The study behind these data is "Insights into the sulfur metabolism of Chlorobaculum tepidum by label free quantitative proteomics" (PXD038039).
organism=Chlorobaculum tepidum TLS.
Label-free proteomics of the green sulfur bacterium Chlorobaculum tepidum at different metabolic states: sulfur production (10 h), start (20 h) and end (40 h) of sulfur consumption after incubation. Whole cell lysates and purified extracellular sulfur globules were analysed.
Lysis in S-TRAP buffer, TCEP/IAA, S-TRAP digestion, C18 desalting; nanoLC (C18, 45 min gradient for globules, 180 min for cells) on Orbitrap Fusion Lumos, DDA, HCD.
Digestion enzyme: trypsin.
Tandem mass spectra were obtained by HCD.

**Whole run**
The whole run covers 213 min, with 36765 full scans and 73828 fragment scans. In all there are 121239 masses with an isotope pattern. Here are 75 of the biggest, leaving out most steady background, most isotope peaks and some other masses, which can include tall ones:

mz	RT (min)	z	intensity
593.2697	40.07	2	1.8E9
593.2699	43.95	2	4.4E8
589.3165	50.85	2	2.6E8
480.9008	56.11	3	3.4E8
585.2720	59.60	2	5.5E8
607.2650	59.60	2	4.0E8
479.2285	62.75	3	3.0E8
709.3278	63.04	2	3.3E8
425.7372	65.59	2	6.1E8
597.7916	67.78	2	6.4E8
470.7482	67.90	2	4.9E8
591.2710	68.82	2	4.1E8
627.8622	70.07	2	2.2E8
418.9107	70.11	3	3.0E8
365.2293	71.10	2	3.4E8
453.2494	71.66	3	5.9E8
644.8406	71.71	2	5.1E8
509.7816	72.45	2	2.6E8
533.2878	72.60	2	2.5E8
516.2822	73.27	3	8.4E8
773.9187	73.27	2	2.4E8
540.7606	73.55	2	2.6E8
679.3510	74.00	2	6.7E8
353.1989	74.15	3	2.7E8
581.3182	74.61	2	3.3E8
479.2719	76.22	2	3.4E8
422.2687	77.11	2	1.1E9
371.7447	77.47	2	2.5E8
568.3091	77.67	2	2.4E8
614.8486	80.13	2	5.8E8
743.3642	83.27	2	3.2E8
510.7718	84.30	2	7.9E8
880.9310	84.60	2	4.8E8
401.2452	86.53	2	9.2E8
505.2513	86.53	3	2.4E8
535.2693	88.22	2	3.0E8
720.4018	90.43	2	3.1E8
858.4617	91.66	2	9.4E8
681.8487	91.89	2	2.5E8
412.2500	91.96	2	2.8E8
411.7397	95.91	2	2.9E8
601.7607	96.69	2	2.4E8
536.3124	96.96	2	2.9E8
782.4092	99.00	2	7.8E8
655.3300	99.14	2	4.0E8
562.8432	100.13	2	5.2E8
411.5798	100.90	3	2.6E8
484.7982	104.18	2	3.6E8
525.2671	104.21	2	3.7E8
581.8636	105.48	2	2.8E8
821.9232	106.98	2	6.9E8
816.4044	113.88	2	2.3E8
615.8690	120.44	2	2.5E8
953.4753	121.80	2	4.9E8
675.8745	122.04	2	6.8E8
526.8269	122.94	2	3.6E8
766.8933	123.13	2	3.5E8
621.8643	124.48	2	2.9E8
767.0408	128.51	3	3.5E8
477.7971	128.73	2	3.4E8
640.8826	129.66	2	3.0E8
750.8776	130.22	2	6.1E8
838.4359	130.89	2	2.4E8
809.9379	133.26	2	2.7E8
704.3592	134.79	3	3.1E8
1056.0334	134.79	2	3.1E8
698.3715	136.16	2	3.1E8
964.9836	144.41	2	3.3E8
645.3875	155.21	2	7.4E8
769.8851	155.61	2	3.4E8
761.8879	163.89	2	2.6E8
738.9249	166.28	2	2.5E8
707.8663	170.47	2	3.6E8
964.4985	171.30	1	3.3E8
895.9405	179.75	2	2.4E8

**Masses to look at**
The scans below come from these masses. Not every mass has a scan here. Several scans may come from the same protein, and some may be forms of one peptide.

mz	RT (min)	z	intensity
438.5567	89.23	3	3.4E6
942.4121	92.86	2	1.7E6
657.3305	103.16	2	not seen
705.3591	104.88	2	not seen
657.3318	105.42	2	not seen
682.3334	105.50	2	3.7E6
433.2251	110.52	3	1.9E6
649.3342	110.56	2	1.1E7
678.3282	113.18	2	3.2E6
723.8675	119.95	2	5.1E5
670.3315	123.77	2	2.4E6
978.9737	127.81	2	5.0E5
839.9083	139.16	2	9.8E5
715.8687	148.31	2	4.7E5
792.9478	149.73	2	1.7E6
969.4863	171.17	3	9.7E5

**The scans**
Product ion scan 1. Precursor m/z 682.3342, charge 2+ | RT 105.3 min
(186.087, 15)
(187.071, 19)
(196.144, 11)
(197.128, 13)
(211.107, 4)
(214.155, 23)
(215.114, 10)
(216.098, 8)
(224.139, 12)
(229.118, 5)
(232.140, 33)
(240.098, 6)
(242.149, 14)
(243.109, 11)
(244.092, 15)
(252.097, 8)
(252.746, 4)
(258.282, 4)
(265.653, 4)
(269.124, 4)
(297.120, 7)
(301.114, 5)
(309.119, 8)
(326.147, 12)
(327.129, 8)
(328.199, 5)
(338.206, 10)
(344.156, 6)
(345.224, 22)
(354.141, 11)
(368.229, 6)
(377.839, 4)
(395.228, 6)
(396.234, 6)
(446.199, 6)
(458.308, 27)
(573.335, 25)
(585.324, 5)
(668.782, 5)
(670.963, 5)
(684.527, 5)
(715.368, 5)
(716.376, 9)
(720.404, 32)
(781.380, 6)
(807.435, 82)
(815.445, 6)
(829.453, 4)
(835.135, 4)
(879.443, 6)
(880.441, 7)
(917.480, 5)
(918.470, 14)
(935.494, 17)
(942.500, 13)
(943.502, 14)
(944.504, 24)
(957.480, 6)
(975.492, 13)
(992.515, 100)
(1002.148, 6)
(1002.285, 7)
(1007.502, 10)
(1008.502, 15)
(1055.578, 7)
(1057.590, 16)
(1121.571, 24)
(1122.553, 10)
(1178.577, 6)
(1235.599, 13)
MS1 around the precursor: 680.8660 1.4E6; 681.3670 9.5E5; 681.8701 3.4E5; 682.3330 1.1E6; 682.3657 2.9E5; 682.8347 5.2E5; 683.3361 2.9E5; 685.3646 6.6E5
Assignments: 232.140 (y2+ +GR); 345.224 (y3+ +L); 458.308 (y4+ +I); 573.335 (y5+ +D); 720.404 (y6+ +F); 807.435 (y7+ +S); 935.494 (y8+ +Q); 992.515 (y9+ +G); 1178.577 (y11+ +GE); 1235.599 (y12+ +G); 186.087 (b3+ +GAG); 243.109 (b4+ +G); 215.114 (y2-NH3+); 328.199 (y3-NH3+); 917.480 (y8-H2O+); 918.470 (y8-NH3+); 975.492 (y9-NH3+); 354.141 (b5-H2O+); 187.071 (GE internal); 216.098 (QS internal); 229.118 (DI internal); 244.092 (GGE internal); 301.114 (GGEG internal)
Best candidate: GAGGEGQSFDILGR
Confidence: 0.99
Protein: site-specific DNA-methyltransferase (adenine-specific) (hsdM-1, Q8KEL3)

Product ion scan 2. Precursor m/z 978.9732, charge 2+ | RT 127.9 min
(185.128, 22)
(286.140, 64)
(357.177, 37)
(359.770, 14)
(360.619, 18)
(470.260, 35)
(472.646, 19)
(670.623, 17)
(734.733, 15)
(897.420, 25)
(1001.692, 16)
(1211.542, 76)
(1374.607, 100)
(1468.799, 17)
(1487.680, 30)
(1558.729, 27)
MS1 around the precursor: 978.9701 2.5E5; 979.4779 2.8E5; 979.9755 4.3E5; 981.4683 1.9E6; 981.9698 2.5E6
Assignments: 897.420 (y7+); 1211.542 (y10+ +GQE); 1374.607 (y11+ +Y); 1487.680 (y12+ +I); 1558.729 (y13+ +A); 286.140 (b3+ +IGD); 470.260 (b5+ +IA); 185.128 (IA internal); 357.177 (GDIA internal)
Best candidate: IGDIAIYGQESNYTAWR
Confidence: 0.90
Protein: site-specific DNA-methyltransferase (adenine-specific) (hsdM-1, Q8KEL3)

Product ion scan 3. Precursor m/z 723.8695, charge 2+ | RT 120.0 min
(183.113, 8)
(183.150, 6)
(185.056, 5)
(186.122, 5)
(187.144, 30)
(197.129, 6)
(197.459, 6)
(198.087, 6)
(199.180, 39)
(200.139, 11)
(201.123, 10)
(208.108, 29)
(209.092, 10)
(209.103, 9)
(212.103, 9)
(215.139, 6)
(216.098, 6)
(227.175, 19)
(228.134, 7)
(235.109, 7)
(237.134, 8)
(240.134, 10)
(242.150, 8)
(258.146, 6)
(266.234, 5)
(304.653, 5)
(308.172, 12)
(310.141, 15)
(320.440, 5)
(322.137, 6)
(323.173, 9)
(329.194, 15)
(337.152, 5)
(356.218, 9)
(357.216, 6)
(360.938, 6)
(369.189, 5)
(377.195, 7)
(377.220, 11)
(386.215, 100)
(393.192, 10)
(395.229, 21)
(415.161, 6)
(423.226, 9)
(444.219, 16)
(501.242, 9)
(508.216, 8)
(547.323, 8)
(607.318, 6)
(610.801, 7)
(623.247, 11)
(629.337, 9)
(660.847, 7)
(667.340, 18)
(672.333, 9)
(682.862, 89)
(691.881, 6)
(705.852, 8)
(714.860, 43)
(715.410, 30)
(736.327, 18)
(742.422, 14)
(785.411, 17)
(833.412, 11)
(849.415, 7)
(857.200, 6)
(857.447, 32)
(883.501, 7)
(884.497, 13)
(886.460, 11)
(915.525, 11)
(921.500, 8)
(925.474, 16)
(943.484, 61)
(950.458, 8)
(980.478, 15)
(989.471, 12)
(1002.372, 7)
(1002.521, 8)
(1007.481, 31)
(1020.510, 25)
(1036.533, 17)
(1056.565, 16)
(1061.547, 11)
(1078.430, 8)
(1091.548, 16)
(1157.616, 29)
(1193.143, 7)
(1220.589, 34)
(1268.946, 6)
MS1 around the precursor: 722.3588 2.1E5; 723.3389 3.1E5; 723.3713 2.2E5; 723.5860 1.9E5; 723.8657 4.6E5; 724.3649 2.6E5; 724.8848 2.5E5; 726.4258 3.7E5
Assignments: 393.192 (y3+ +AM(ox)R); 508.216 (y4+ +D); 623.247 (y5+ +D); 736.327 (y6+ +I); 849.415 (y7+ +L); 950.458 (y8+ +T); 1007.481 (y9+ +G); 329.194 (y3-CH4SO+); 444.219 (y4-CH4SO+); 672.333 (y6-CH4SO+); 785.411 (y7-CH4SO+); 886.460 (y8-CH4SO+); 943.484 (y9-CH4SO+); 989.471 (y9-H2O+); 1056.565 (y10-CH4SO+); 1157.616 (y11-CH4SO+); 208.108 (b2-H2O+); 209.092 (b2-NH3+); 310.141 (b3-NH3+); 423.226 (b4-NH3+); 921.500 (b9-H2O+); 1036.533 (b10-H2O+); 714.860 (prec-H2O++)
Best candidate: QPTIGTLIDDAM(ox)R
Confidence: 0.99
Protein: site-specific DNA-methyltransferase (adenine-specific) (hsdM-1, Q8KEL3)

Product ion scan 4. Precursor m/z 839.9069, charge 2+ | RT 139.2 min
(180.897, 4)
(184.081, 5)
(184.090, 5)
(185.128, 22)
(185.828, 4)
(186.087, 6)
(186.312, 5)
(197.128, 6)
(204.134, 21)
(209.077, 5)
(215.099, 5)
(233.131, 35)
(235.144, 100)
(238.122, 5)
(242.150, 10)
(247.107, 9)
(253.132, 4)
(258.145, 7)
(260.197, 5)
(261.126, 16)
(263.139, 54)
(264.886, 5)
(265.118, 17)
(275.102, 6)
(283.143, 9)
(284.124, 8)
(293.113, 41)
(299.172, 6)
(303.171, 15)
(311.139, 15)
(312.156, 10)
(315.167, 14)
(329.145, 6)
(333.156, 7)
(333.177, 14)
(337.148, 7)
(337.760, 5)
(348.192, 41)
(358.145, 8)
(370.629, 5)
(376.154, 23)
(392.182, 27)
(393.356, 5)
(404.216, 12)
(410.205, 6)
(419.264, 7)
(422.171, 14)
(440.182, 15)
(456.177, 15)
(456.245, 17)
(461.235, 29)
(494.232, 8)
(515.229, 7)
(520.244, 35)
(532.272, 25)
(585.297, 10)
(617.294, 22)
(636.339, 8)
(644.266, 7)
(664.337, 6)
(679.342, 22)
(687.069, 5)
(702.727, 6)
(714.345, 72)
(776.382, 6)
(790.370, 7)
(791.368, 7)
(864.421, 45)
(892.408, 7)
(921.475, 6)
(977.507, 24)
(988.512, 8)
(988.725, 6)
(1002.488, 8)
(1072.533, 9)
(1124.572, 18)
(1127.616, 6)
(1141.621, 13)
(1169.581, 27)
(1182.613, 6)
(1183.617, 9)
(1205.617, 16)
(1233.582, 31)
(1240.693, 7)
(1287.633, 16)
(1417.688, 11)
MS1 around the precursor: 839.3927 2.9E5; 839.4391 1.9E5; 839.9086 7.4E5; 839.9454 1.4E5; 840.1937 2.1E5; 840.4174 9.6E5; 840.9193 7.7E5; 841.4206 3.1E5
Assignments: 204.134 (y2+ +GK); 333.177 (y3+ +E); 404.216 (y4+ +A); 461.235 (y5+ +G); 532.272 (y6+ +A); 679.342 (y7+ +F); 864.421 (y9+ +GQ); 977.507 (y10+ +L); 1124.572 (y11+ +F); 1287.633 (y12+ +Y); 790.370 (y14++ +YE); 263.139 (b2+ +VY); 392.182 (b3+ +E); 315.167 (y3-H2O+); 235.144 (a2+); 299.172 (LGQ internal); 329.145 (AGAE internal); 333.156 (GQF internal); 422.171 (EYF-H2O internal); 440.182 (EYF internal); 456.177 (YEY internal)
Best candidate: VYEYFLGQFAGAEGK
Confidence: 0.99
Protein: site-specific DNA-methyltransferase (adenine-specific) (hsdM-1, Q8KEL3)
Probably co-isolated: M(ox)IDVGGGIGDISAAM(ox)LK (2+), giving 260.197 (y2+); 261.126 (b2+); 376.154 (b3+); 636.339 (y6+); 921.475 (y9+); 1205.617 (y13+)

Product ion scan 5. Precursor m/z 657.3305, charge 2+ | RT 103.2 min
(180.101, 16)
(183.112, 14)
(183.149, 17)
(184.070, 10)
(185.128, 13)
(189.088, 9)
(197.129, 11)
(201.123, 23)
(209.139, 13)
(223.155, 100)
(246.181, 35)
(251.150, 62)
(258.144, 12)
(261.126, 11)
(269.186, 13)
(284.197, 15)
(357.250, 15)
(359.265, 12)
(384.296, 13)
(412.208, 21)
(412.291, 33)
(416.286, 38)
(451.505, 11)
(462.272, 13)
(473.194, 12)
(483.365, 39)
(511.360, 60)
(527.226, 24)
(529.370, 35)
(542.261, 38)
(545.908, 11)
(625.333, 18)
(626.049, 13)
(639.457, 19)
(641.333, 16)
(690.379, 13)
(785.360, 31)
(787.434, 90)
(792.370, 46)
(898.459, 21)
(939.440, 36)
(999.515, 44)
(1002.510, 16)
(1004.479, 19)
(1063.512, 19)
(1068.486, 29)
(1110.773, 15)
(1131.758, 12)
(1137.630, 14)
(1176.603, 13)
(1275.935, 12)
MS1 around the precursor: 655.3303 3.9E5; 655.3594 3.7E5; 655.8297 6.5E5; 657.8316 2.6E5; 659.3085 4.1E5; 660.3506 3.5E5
Assignments: 246.181 (y2+ +VK); 690.379 (y6+); 787.434 (y7+ +P); 1063.512 (y9+ +M(ox)E); 1176.603 (y10+ +I); 251.150 (b2+ +HI); 527.226 (b4+ +M(ox)E); 792.370 (b7+ +PPA); 939.440 (b8+ +F); 1068.486 (b9+ +E); 898.459 (y8-H2O+); 999.515 (y9-CH4SO+); 1004.479 (b9-CH4SO+); 223.155 (a2+); 625.333 (prec-CH4SO++); 542.261 (PPAFE internal); 641.333 (PPAFEV internal)
Best candidate: HIM(ox)EPPAFEVK
Confidence: 0.99
Protein: Osmotically inducible protein C (CT0949, Q8KDU5)

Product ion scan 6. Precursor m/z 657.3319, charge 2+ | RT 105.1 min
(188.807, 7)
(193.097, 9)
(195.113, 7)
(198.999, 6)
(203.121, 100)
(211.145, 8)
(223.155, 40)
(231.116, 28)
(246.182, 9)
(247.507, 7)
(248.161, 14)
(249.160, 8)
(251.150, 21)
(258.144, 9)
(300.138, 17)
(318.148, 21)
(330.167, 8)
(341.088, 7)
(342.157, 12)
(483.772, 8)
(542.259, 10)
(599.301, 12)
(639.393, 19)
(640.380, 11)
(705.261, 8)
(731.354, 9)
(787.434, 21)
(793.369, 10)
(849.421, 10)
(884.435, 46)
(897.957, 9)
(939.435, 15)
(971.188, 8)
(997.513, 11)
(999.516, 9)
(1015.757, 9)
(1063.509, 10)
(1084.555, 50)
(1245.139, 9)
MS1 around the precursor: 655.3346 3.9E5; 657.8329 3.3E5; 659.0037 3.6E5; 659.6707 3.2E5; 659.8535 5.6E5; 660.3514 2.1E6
Same precursor as scan 5, but 2 min later. The peaks in common include that scan's b2+, b8+, y2+, y7+ and y9+.
Assignments: 246.182 (y2+ +VK); 787.434 (y7+); 1063.509 (y9+ +M(ox)E); 251.150 (b2+ +HI); 939.435 (b8+); 999.516 (y9-CH4SO+); 223.155 (a2+)
Best candidate: HIM(ox)EPPAFEVK
Confidence: 0.90
Protein: Osmotically inducible protein C (CT0949, Q8KDU5)
Probably co-isolated: MVSLGIDTYSTK (2+), giving 231.116 (b2+); 248.161 (y2+); 318.148 (b3+); 599.301 (y5+); 884.435 (y8+); 997.513 (y9+); 1084.555 (y10+)

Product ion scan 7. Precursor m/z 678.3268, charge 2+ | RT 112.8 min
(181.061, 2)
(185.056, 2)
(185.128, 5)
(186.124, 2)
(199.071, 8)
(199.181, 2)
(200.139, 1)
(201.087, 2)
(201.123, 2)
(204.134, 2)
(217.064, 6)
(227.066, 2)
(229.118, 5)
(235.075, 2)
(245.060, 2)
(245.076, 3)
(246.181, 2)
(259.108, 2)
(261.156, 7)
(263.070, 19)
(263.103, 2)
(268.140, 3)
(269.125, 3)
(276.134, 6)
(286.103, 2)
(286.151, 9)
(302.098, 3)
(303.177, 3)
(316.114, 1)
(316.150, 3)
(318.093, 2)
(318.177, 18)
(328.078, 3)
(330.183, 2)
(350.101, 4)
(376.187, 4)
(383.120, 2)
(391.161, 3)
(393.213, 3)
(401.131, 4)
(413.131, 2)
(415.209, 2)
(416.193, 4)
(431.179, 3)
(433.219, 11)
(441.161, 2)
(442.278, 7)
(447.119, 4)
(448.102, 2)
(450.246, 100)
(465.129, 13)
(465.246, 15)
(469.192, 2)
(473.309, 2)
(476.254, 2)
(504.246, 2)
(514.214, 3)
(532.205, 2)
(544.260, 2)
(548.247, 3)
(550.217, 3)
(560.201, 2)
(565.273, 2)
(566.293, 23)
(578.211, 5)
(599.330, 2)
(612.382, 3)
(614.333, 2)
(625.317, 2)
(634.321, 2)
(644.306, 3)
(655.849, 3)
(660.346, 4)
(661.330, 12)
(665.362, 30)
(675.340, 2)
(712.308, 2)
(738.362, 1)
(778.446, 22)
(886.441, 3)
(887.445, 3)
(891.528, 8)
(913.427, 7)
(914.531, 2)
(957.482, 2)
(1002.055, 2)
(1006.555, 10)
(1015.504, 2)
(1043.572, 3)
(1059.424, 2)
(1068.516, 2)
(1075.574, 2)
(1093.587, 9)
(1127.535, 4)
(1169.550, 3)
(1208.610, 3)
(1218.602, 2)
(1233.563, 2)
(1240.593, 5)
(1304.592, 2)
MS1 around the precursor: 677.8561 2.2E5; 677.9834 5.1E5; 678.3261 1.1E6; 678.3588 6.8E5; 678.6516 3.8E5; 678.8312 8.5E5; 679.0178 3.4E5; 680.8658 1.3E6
Assignments: 204.134 (y2+ +GK); 261.156 (y3+ +G); 318.177 (y4+ +G); 465.246 (y5+ +F); 566.293 (y6+ +T); 665.362 (y7+ +V); 778.446 (y8+ +I); 891.528 (y9+ +L); 1006.555 (y10+ +D); 1093.587 (y11+ +S); 1208.610 (y12+ +D); 263.070 (b2+ +M(ox)D); 350.101 (b3+ +S); 465.129 (b4+ +D); 578.211 (b5+ +L); 186.124 (y2-H2O+); 1075.574 (y11-H2O+); 199.071 (b2-CH4SO+); 245.060 (b2-H2O+); 286.103 (b3-CH4SO+); 401.131 (b4-CH4SO+); 447.119 (b4-H2O+); 514.214 (b5-CH4SO+); 560.201 (b5-H2O+); 235.075 (a2+); 550.217 (a5+); 316.150 (SDL internal); 318.093 (DSD internal); 431.179 (DSDL internal)
Best candidate: M(ox)DSDLIVTFGGGK
Confidence: 0.99
Protein: Osmotically inducible protein C (CT0949, Q8KDU5)

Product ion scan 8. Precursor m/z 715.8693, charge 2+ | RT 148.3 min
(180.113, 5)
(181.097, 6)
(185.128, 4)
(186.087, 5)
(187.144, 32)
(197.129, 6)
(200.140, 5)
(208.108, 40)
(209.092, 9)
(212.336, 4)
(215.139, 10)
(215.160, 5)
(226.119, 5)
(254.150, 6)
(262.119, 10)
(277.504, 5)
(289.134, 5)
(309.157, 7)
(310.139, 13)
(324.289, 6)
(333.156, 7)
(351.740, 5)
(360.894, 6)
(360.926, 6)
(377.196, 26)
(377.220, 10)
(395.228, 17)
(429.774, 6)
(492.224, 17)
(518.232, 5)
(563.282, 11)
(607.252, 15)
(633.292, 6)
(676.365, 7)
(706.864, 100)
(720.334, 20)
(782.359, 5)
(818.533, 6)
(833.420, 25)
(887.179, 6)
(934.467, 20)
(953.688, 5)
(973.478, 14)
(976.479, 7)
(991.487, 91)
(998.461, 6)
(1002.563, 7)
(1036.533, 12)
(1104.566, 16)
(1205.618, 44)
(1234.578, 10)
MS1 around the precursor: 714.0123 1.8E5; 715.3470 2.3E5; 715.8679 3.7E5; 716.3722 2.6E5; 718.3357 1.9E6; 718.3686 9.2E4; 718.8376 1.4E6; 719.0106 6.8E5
Against scan 3, this peptide measures about 16.00 Da lighter. Moved by the same mass: scan 3's y3+ to 377.196, y4+ to 492.224, y5+ to 607.252, y6+ to 720.334, y7+ to 833.420.
Assignments: 377.196 (y3+ +AMR); 492.224 (y4+ +D); 607.252 (y5+ +D); 720.334 (y6+ +I); 833.420 (y7+ +L); 934.467 (y8+ +T); 991.487 (y9+ +G); 1104.566 (y10+ +I); 1205.618 (y11+ +T); 226.119 (b2+ +QP); 289.134 (y2-NH3+); 973.478 (y9-H2O+); 208.108 (b2-H2O+); 209.092 (b2-NH3+); 309.157 (b3-H2O+); 310.139 (b3-NH3+); 1036.533 (b10-H2O+); 706.864 (prec-H2O++); 187.144 (TI-CO internal); 197.129 (TI-H2O internal); 215.139 (TI internal)
Best candidate: QPTIGTLIDDAMR
Confidence: 0.99
Protein: site-specific DNA-methyltransferase (adenine-specific) (hsdM-1, Q8KEL3)

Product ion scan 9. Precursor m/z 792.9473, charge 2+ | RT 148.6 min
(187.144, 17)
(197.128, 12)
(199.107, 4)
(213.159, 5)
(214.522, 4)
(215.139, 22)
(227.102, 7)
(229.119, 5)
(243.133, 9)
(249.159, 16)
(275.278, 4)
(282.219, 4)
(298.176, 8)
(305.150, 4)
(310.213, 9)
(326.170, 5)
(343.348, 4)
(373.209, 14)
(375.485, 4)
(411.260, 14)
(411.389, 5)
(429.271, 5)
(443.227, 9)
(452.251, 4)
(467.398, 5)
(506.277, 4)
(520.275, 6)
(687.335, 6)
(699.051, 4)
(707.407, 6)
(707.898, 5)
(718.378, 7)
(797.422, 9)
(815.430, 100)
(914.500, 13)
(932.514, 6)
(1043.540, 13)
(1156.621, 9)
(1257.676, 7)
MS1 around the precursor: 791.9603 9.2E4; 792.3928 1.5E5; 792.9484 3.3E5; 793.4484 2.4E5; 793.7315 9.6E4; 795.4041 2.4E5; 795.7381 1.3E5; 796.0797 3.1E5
Assignments: 373.209 (y3+ +PEK); 520.275 (y4+ +F); 718.378 (y6+ +PT); 815.430 (y7+ +P); 914.500 (y8+ +V); 1043.540 (y9+ +E); 1156.621 (y10+ +I); 1257.676 (y11+ +T); 215.139 (b2+ +IT); 429.271 (b4+ +LT); 797.422 (y7-H2O+); 197.128 (b2-H2O+); 310.213 (b3-H2O+); 411.260 (b4-H2O+); 187.144 (a2+); 199.107 (PT internal); 227.102 (PE internal); 229.119 (EV internal); 243.133 (IE internal); 326.170 (EVP internal); 443.227 (PPTF internal)
Best candidate: ITLTIEVPPTFPEK
Confidence: 0.99
Protein: Osmotically inducible protein C (CT0949, Q8KDU5)

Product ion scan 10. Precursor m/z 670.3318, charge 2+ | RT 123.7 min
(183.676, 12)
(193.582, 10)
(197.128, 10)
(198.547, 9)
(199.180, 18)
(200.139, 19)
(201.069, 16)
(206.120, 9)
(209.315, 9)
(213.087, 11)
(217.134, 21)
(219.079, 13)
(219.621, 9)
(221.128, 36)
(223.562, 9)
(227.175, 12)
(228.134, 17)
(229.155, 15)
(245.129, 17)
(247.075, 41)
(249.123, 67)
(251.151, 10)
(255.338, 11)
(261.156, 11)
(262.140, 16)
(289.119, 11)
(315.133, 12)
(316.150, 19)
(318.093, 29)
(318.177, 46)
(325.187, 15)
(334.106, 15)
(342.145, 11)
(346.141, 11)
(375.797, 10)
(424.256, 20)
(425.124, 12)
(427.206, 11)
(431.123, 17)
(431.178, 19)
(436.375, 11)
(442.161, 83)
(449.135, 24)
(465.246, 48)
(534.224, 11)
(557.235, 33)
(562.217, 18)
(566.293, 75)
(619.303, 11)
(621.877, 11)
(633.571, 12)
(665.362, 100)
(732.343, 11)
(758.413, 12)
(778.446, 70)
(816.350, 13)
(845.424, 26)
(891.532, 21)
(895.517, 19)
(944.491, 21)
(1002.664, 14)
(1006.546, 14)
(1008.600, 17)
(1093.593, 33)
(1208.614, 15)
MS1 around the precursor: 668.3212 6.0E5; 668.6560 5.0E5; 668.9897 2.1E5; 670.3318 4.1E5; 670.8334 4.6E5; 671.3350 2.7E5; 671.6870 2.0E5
Relative to scan 7, the neutral mass is about 15.99 Da lighter. The peaks in common include scan 7's y4+, y5+, y6+, y7+, y8+, y9+, y11+ and y12+. Moved by the same mass: scan 7's b2+ to 247.075, b3+ to 334.106, b4+ to 449.135, b5+ to 562.217.
Assignments: 261.156 (y3+ +GGK); 318.177 (y4+ +G); 465.246 (y5+ +F); 566.293 (y6+ +T); 665.362 (y7+ +V); 778.446 (y8+ +I); 891.532 (y9+ +L); 1093.593 (y11+ +SD); 1208.614 (y12+ +D); 247.075 (b2+ +MD); 334.106 (b3+ +S); 449.135 (b4+ +D); 562.217 (b5+ +L); 431.123 (b4-H2O+); 219.079 (a2+); 534.224 (a5+); 316.150 (SDL internal); 318.093 (DSD internal); 431.178 (DSDL internal)
Best candidate: MDSDLIVTFGGGK
Confidence: 0.99
Protein: Osmotically inducible protein C (CT0949, Q8KDU5)

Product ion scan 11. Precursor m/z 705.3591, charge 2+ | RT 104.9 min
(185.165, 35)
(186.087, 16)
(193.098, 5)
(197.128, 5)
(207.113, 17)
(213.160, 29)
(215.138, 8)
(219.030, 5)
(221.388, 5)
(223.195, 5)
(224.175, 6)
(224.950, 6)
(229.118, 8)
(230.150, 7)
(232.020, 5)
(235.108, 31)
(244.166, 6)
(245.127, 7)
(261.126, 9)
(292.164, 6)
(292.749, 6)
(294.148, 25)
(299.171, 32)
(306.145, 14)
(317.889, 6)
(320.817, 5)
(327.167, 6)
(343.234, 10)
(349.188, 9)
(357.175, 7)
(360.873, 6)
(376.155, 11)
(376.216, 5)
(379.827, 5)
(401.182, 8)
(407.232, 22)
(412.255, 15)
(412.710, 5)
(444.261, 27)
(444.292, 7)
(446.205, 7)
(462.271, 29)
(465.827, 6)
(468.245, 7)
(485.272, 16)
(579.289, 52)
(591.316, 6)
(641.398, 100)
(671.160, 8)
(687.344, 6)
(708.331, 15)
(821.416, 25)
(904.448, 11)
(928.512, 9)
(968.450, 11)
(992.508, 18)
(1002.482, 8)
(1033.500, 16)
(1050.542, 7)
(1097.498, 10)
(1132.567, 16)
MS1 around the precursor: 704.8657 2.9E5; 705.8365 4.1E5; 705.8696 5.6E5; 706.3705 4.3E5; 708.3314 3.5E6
Assignments: 579.289 (y5+); 708.331 (y6+ +E); 821.416 (y7+ +L); 968.450 (y8+ +M(ox)); 1097.498 (y9+ +E); 213.160 (b2+ +VL); 904.448 (y8-CH4SO+); 1033.500 (y9-CH4SO+); 1132.567 (y10-CH4SO+); 185.165 (a2+); 376.155 (VEM(ox) internal)
Best candidate: VLVEM(ox)LEPYSGR at M+1
Confidence: 0.99
Protein: site-specific DNA-methyltransferase (adenine-specific) (hsdM-1, Q8KEL3)

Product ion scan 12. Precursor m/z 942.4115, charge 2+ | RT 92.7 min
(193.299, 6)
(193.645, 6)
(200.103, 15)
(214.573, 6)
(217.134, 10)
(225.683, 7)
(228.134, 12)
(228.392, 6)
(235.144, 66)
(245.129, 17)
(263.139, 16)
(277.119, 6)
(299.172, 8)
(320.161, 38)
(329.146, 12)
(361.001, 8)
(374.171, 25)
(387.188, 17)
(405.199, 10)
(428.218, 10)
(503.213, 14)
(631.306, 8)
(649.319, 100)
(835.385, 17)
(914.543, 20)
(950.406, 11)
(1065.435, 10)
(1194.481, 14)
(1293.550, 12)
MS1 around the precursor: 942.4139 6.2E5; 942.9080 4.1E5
Assignments: 405.199 (y3+ +EEK); 649.319 (y5+ +PF); 835.385 (y7+ +GE); 950.406 (y8+ +D); 1065.435 (y9+ +D); 1194.481 (y10+ +E); 1293.550 (y11+ +V); 263.139 (b2+ +YV); 320.161 (b3+ +G); 387.188 (y3-H2O+); 631.306 (y5-H2O+); 245.129 (b2-H2O+); 235.144 (a2+); 200.103 (GAA internal); 228.134 (VGA internal); 277.119 (FE internal); 299.172 (VGAA internal); 329.146 (GAAE internal); 374.171 (EPF internal); 503.213 (EPFE internal)
Best candidate: YVGAAEVEDDGEPFEEK
Confidence: 0.99
Protein: site-specific DNA-methyltransferase (adenine-specific) (hsdM-1, Q8KEL3)

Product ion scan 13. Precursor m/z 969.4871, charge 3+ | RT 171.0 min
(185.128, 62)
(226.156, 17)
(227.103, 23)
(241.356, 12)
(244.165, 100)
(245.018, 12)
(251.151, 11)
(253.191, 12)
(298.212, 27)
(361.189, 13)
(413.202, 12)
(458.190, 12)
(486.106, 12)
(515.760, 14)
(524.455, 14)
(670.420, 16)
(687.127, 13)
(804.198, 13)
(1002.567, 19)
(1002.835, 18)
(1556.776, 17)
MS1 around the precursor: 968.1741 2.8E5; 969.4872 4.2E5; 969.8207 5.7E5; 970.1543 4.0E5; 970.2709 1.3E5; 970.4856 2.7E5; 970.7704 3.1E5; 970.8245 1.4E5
Assignments: 244.165 (y2+ +PK); 185.128 (b2+ +AL); 298.212 (b3+ +L); 226.156 (y2-H2O+); 361.189 (NVF internal)
Best candidate: ALLAEDALAAEDKDEYLADNVFWVPK
Confidence: 0.60
Protein: site-specific DNA-methyltransferase (adenine-specific) (hsdM-1, Q8KEL3), if the peptide is right

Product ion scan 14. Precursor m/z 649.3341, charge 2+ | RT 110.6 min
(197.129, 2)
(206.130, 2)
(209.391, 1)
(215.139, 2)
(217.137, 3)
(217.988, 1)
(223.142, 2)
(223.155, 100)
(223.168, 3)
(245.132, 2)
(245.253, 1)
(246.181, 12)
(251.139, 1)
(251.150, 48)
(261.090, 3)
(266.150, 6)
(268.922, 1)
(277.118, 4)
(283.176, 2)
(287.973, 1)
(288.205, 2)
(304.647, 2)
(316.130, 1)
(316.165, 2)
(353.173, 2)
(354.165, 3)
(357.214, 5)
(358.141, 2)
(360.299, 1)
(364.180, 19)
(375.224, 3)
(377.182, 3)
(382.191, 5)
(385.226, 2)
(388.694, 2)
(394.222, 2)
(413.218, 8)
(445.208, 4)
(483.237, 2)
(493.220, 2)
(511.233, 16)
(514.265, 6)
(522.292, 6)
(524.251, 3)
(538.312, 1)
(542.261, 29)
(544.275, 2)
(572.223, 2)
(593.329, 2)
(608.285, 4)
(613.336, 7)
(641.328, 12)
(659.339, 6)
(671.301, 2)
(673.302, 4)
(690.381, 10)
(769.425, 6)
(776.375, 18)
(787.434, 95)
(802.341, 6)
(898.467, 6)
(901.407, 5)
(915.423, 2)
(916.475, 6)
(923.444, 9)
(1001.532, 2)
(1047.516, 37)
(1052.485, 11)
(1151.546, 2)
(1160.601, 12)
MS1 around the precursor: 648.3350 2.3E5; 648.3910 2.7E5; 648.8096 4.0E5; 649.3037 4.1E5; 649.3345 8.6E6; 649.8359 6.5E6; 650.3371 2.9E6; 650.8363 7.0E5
Against scan 5, the neutral mass is about 15.99 Da lighter. The peaks in common include that scan's b2+, y2+, y6+ and y7+. Moved by the same mass: scan 5's b4+ to 511.233, b7+ to 776.375, b8+ to 923.444, b9+ to 1052.485, y9+ to 1047.516.
Assignments: 246.181 (y2+ +VK); 375.224 (y3+ +E); 522.292 (y4+ +F); 593.329 (y5+ +A); 690.381 (y6+ +P); 787.434 (y7+ +P); 394.222 (y7++); 916.475 (y8+ +E); 1047.516 (y9+ +M); 1160.601 (y10+ +I); 251.150 (b2+ +HI); 382.191 (b3+ +M); 511.233 (b4+ +E); 608.285 (b5+ +P); 304.647 (b5++); 353.173 (b6++ +P); 776.375 (b7+ +A); 388.694 (b7++); 923.444 (b8+ +F); 1052.485 (b9+ +E); 1151.546 (b10+ +V); 357.214 (y3-H2O+); 769.425 (y7-H2O+); 898.467 (y8-H2O+); 364.180 (b3-H2O+); 493.220 (b4-H2O+); 223.155 (a2+); 483.237 (a4+); 217.137 (IM-CO internal); 245.132 (IM internal); 261.090 (ME internal); 266.150 (PPA internal); 277.118 (FE internal); 316.165 (PAF internal); 358.141 (MEP internal); 413.218 (PPAF internal); 445.208 (PAFE internal); 542.261 (PPAFE internal); 544.275 (PAFEV internal); 641.328 (PPAFEV internal)
Best candidate: HIMEPPAFEVK
Confidence: 0.99
Protein: Osmotically inducible protein C (CT0949, Q8KDU5)

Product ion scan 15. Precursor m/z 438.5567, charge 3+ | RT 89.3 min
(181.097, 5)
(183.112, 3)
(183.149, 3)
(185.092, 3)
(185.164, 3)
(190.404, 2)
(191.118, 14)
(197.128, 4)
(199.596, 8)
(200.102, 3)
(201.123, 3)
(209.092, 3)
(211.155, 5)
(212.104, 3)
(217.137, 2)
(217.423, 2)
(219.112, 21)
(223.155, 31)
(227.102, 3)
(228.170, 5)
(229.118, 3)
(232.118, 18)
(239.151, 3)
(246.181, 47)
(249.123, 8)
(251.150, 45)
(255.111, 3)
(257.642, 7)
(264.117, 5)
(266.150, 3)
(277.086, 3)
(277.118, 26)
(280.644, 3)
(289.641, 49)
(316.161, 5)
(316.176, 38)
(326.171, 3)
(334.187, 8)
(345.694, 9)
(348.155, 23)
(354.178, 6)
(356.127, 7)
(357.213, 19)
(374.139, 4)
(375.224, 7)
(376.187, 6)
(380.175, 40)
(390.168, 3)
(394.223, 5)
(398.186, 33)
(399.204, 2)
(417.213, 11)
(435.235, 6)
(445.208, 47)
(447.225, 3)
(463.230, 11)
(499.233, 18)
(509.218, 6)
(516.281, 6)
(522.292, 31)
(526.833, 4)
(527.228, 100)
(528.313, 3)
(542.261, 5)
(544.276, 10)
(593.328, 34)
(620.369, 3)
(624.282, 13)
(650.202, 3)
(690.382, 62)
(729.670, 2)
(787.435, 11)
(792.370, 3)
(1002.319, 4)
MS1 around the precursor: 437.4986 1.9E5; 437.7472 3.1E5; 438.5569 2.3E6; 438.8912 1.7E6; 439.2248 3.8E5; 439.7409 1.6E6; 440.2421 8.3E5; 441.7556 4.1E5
The same neutral mass as scan 6, at another charge, but 16 min earlier. Shared peaks include scan 6's b2+, y2+ and y7+.
Assignments: 246.181 (y2+ +VK); 375.224 (y3+ +E); 522.292 (y4+ +F); 593.328 (y5+ +A); 690.382 (y6+ +P); 345.694 (y6++); 787.435 (y7+ +P); 394.223 (y7++); 251.150 (b2+ +HI); 398.186 (b3+ +M(ox)); 199.596 (b3++); 527.228 (b4+ +E); 264.117 (b4++); 624.282 (b5+ +P); 792.370 (b7+ +PA); 228.170 (y2-H2O+); 357.213 (y3-H2O+); 334.187 (b3-CH4SO+); 380.175 (b3-H2O+); 463.230 (b4-CH4SO+); 509.218 (b4-H2O+); 255.111 (b4-H2O++); 223.155 (a2+); 499.233 (a4+); 191.118 (AF-CO internal); 201.123 (EV-CO internal); 209.092 (EP-H2O internal); 219.112 (AF internal); 227.102 (EP internal); 229.118 (EV internal); 249.123 (FE-CO internal); 266.150 (PPA internal); 277.086 (M(ox)E internal); 277.118 (FE internal); 348.155 (AFE internal); 356.127 (M(ox)EP-H2O internal); 374.139 (M(ox)EP internal); 376.187 (FEV internal); 390.168 (IM(ox)E internal); 445.208 (PAFE internal); 447.225 (AFEV internal); 542.261 (PPAFE internal); 544.276 (PAFEV internal)
Best candidate: HIM(ox)EPPAFEVK
Confidence: 0.99
Protein: Osmotically inducible protein C (CT0949, Q8KDU5)

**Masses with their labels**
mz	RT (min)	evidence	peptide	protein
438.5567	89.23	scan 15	HIM(ox)EPPAFEVK	Osmotically inducible protein C (Q8KDU5)
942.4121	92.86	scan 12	YVGAAEVEDDGEPFEEK	hsdM-1
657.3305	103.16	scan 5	HIM(ox)EPPAFEVK	Osmotically inducible protein C (Q8KDU5)
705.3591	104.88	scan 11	VLVEM(ox)LEPYSGR at M+1	hsdM-1
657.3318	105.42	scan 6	HIM(ox)EPPAFEVK	Osmotically inducible protein C (Q8KDU5)
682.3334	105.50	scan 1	GAGGEGQSFDILGR	hsdM-1
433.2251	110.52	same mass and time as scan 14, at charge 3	HIMEPPAFEVK	Osmotically inducible protein C (Q8KDU5)
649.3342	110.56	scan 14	HIMEPPAFEVK	Osmotically inducible protein C (Q8KDU5)
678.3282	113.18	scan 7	M(ox)DSDLIVTFGGGK	Osmotically inducible protein C (Q8KDU5)
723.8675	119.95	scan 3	QPTIGTLIDDAM(ox)R	hsdM-1
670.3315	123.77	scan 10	MDSDLIVTFGGGK	Osmotically inducible protein C (Q8KDU5)
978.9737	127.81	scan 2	IGDIAIYGQESNYTAWR	hsdM-1
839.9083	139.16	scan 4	VYEYFLGQFAGAEGK	hsdM-1
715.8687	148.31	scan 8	QPTIGTLIDDAMR	hsdM-1
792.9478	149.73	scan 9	ITLTIEVPPTFPEK	Osmotically inducible protein C (Q8KDU5)
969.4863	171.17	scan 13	ALLAEDALAAEDKDEYLADNVFWVPK (uncertain)	hsdM-1, if the peptide is right

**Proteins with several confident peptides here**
- Scans 1, 2, 3, 4, 8, 11 and 12: 6 peptides of site-specific DNA-methyltransferase (adenine-specific) (hsdM-1, Q8KEL3). These scans cover residues 98-110, 158-186, 200-211, 237-253 and 482-498 of its 531 residues. Scan 13 may belong here too.
- Scans 5, 6, 7, 9, 10, 14 and 15: 3 peptides of Osmotically inducible protein C (CT0949, Q8KDU5). These scans cover residues 1-13, 89-102 and 119-129 of its 135 residues.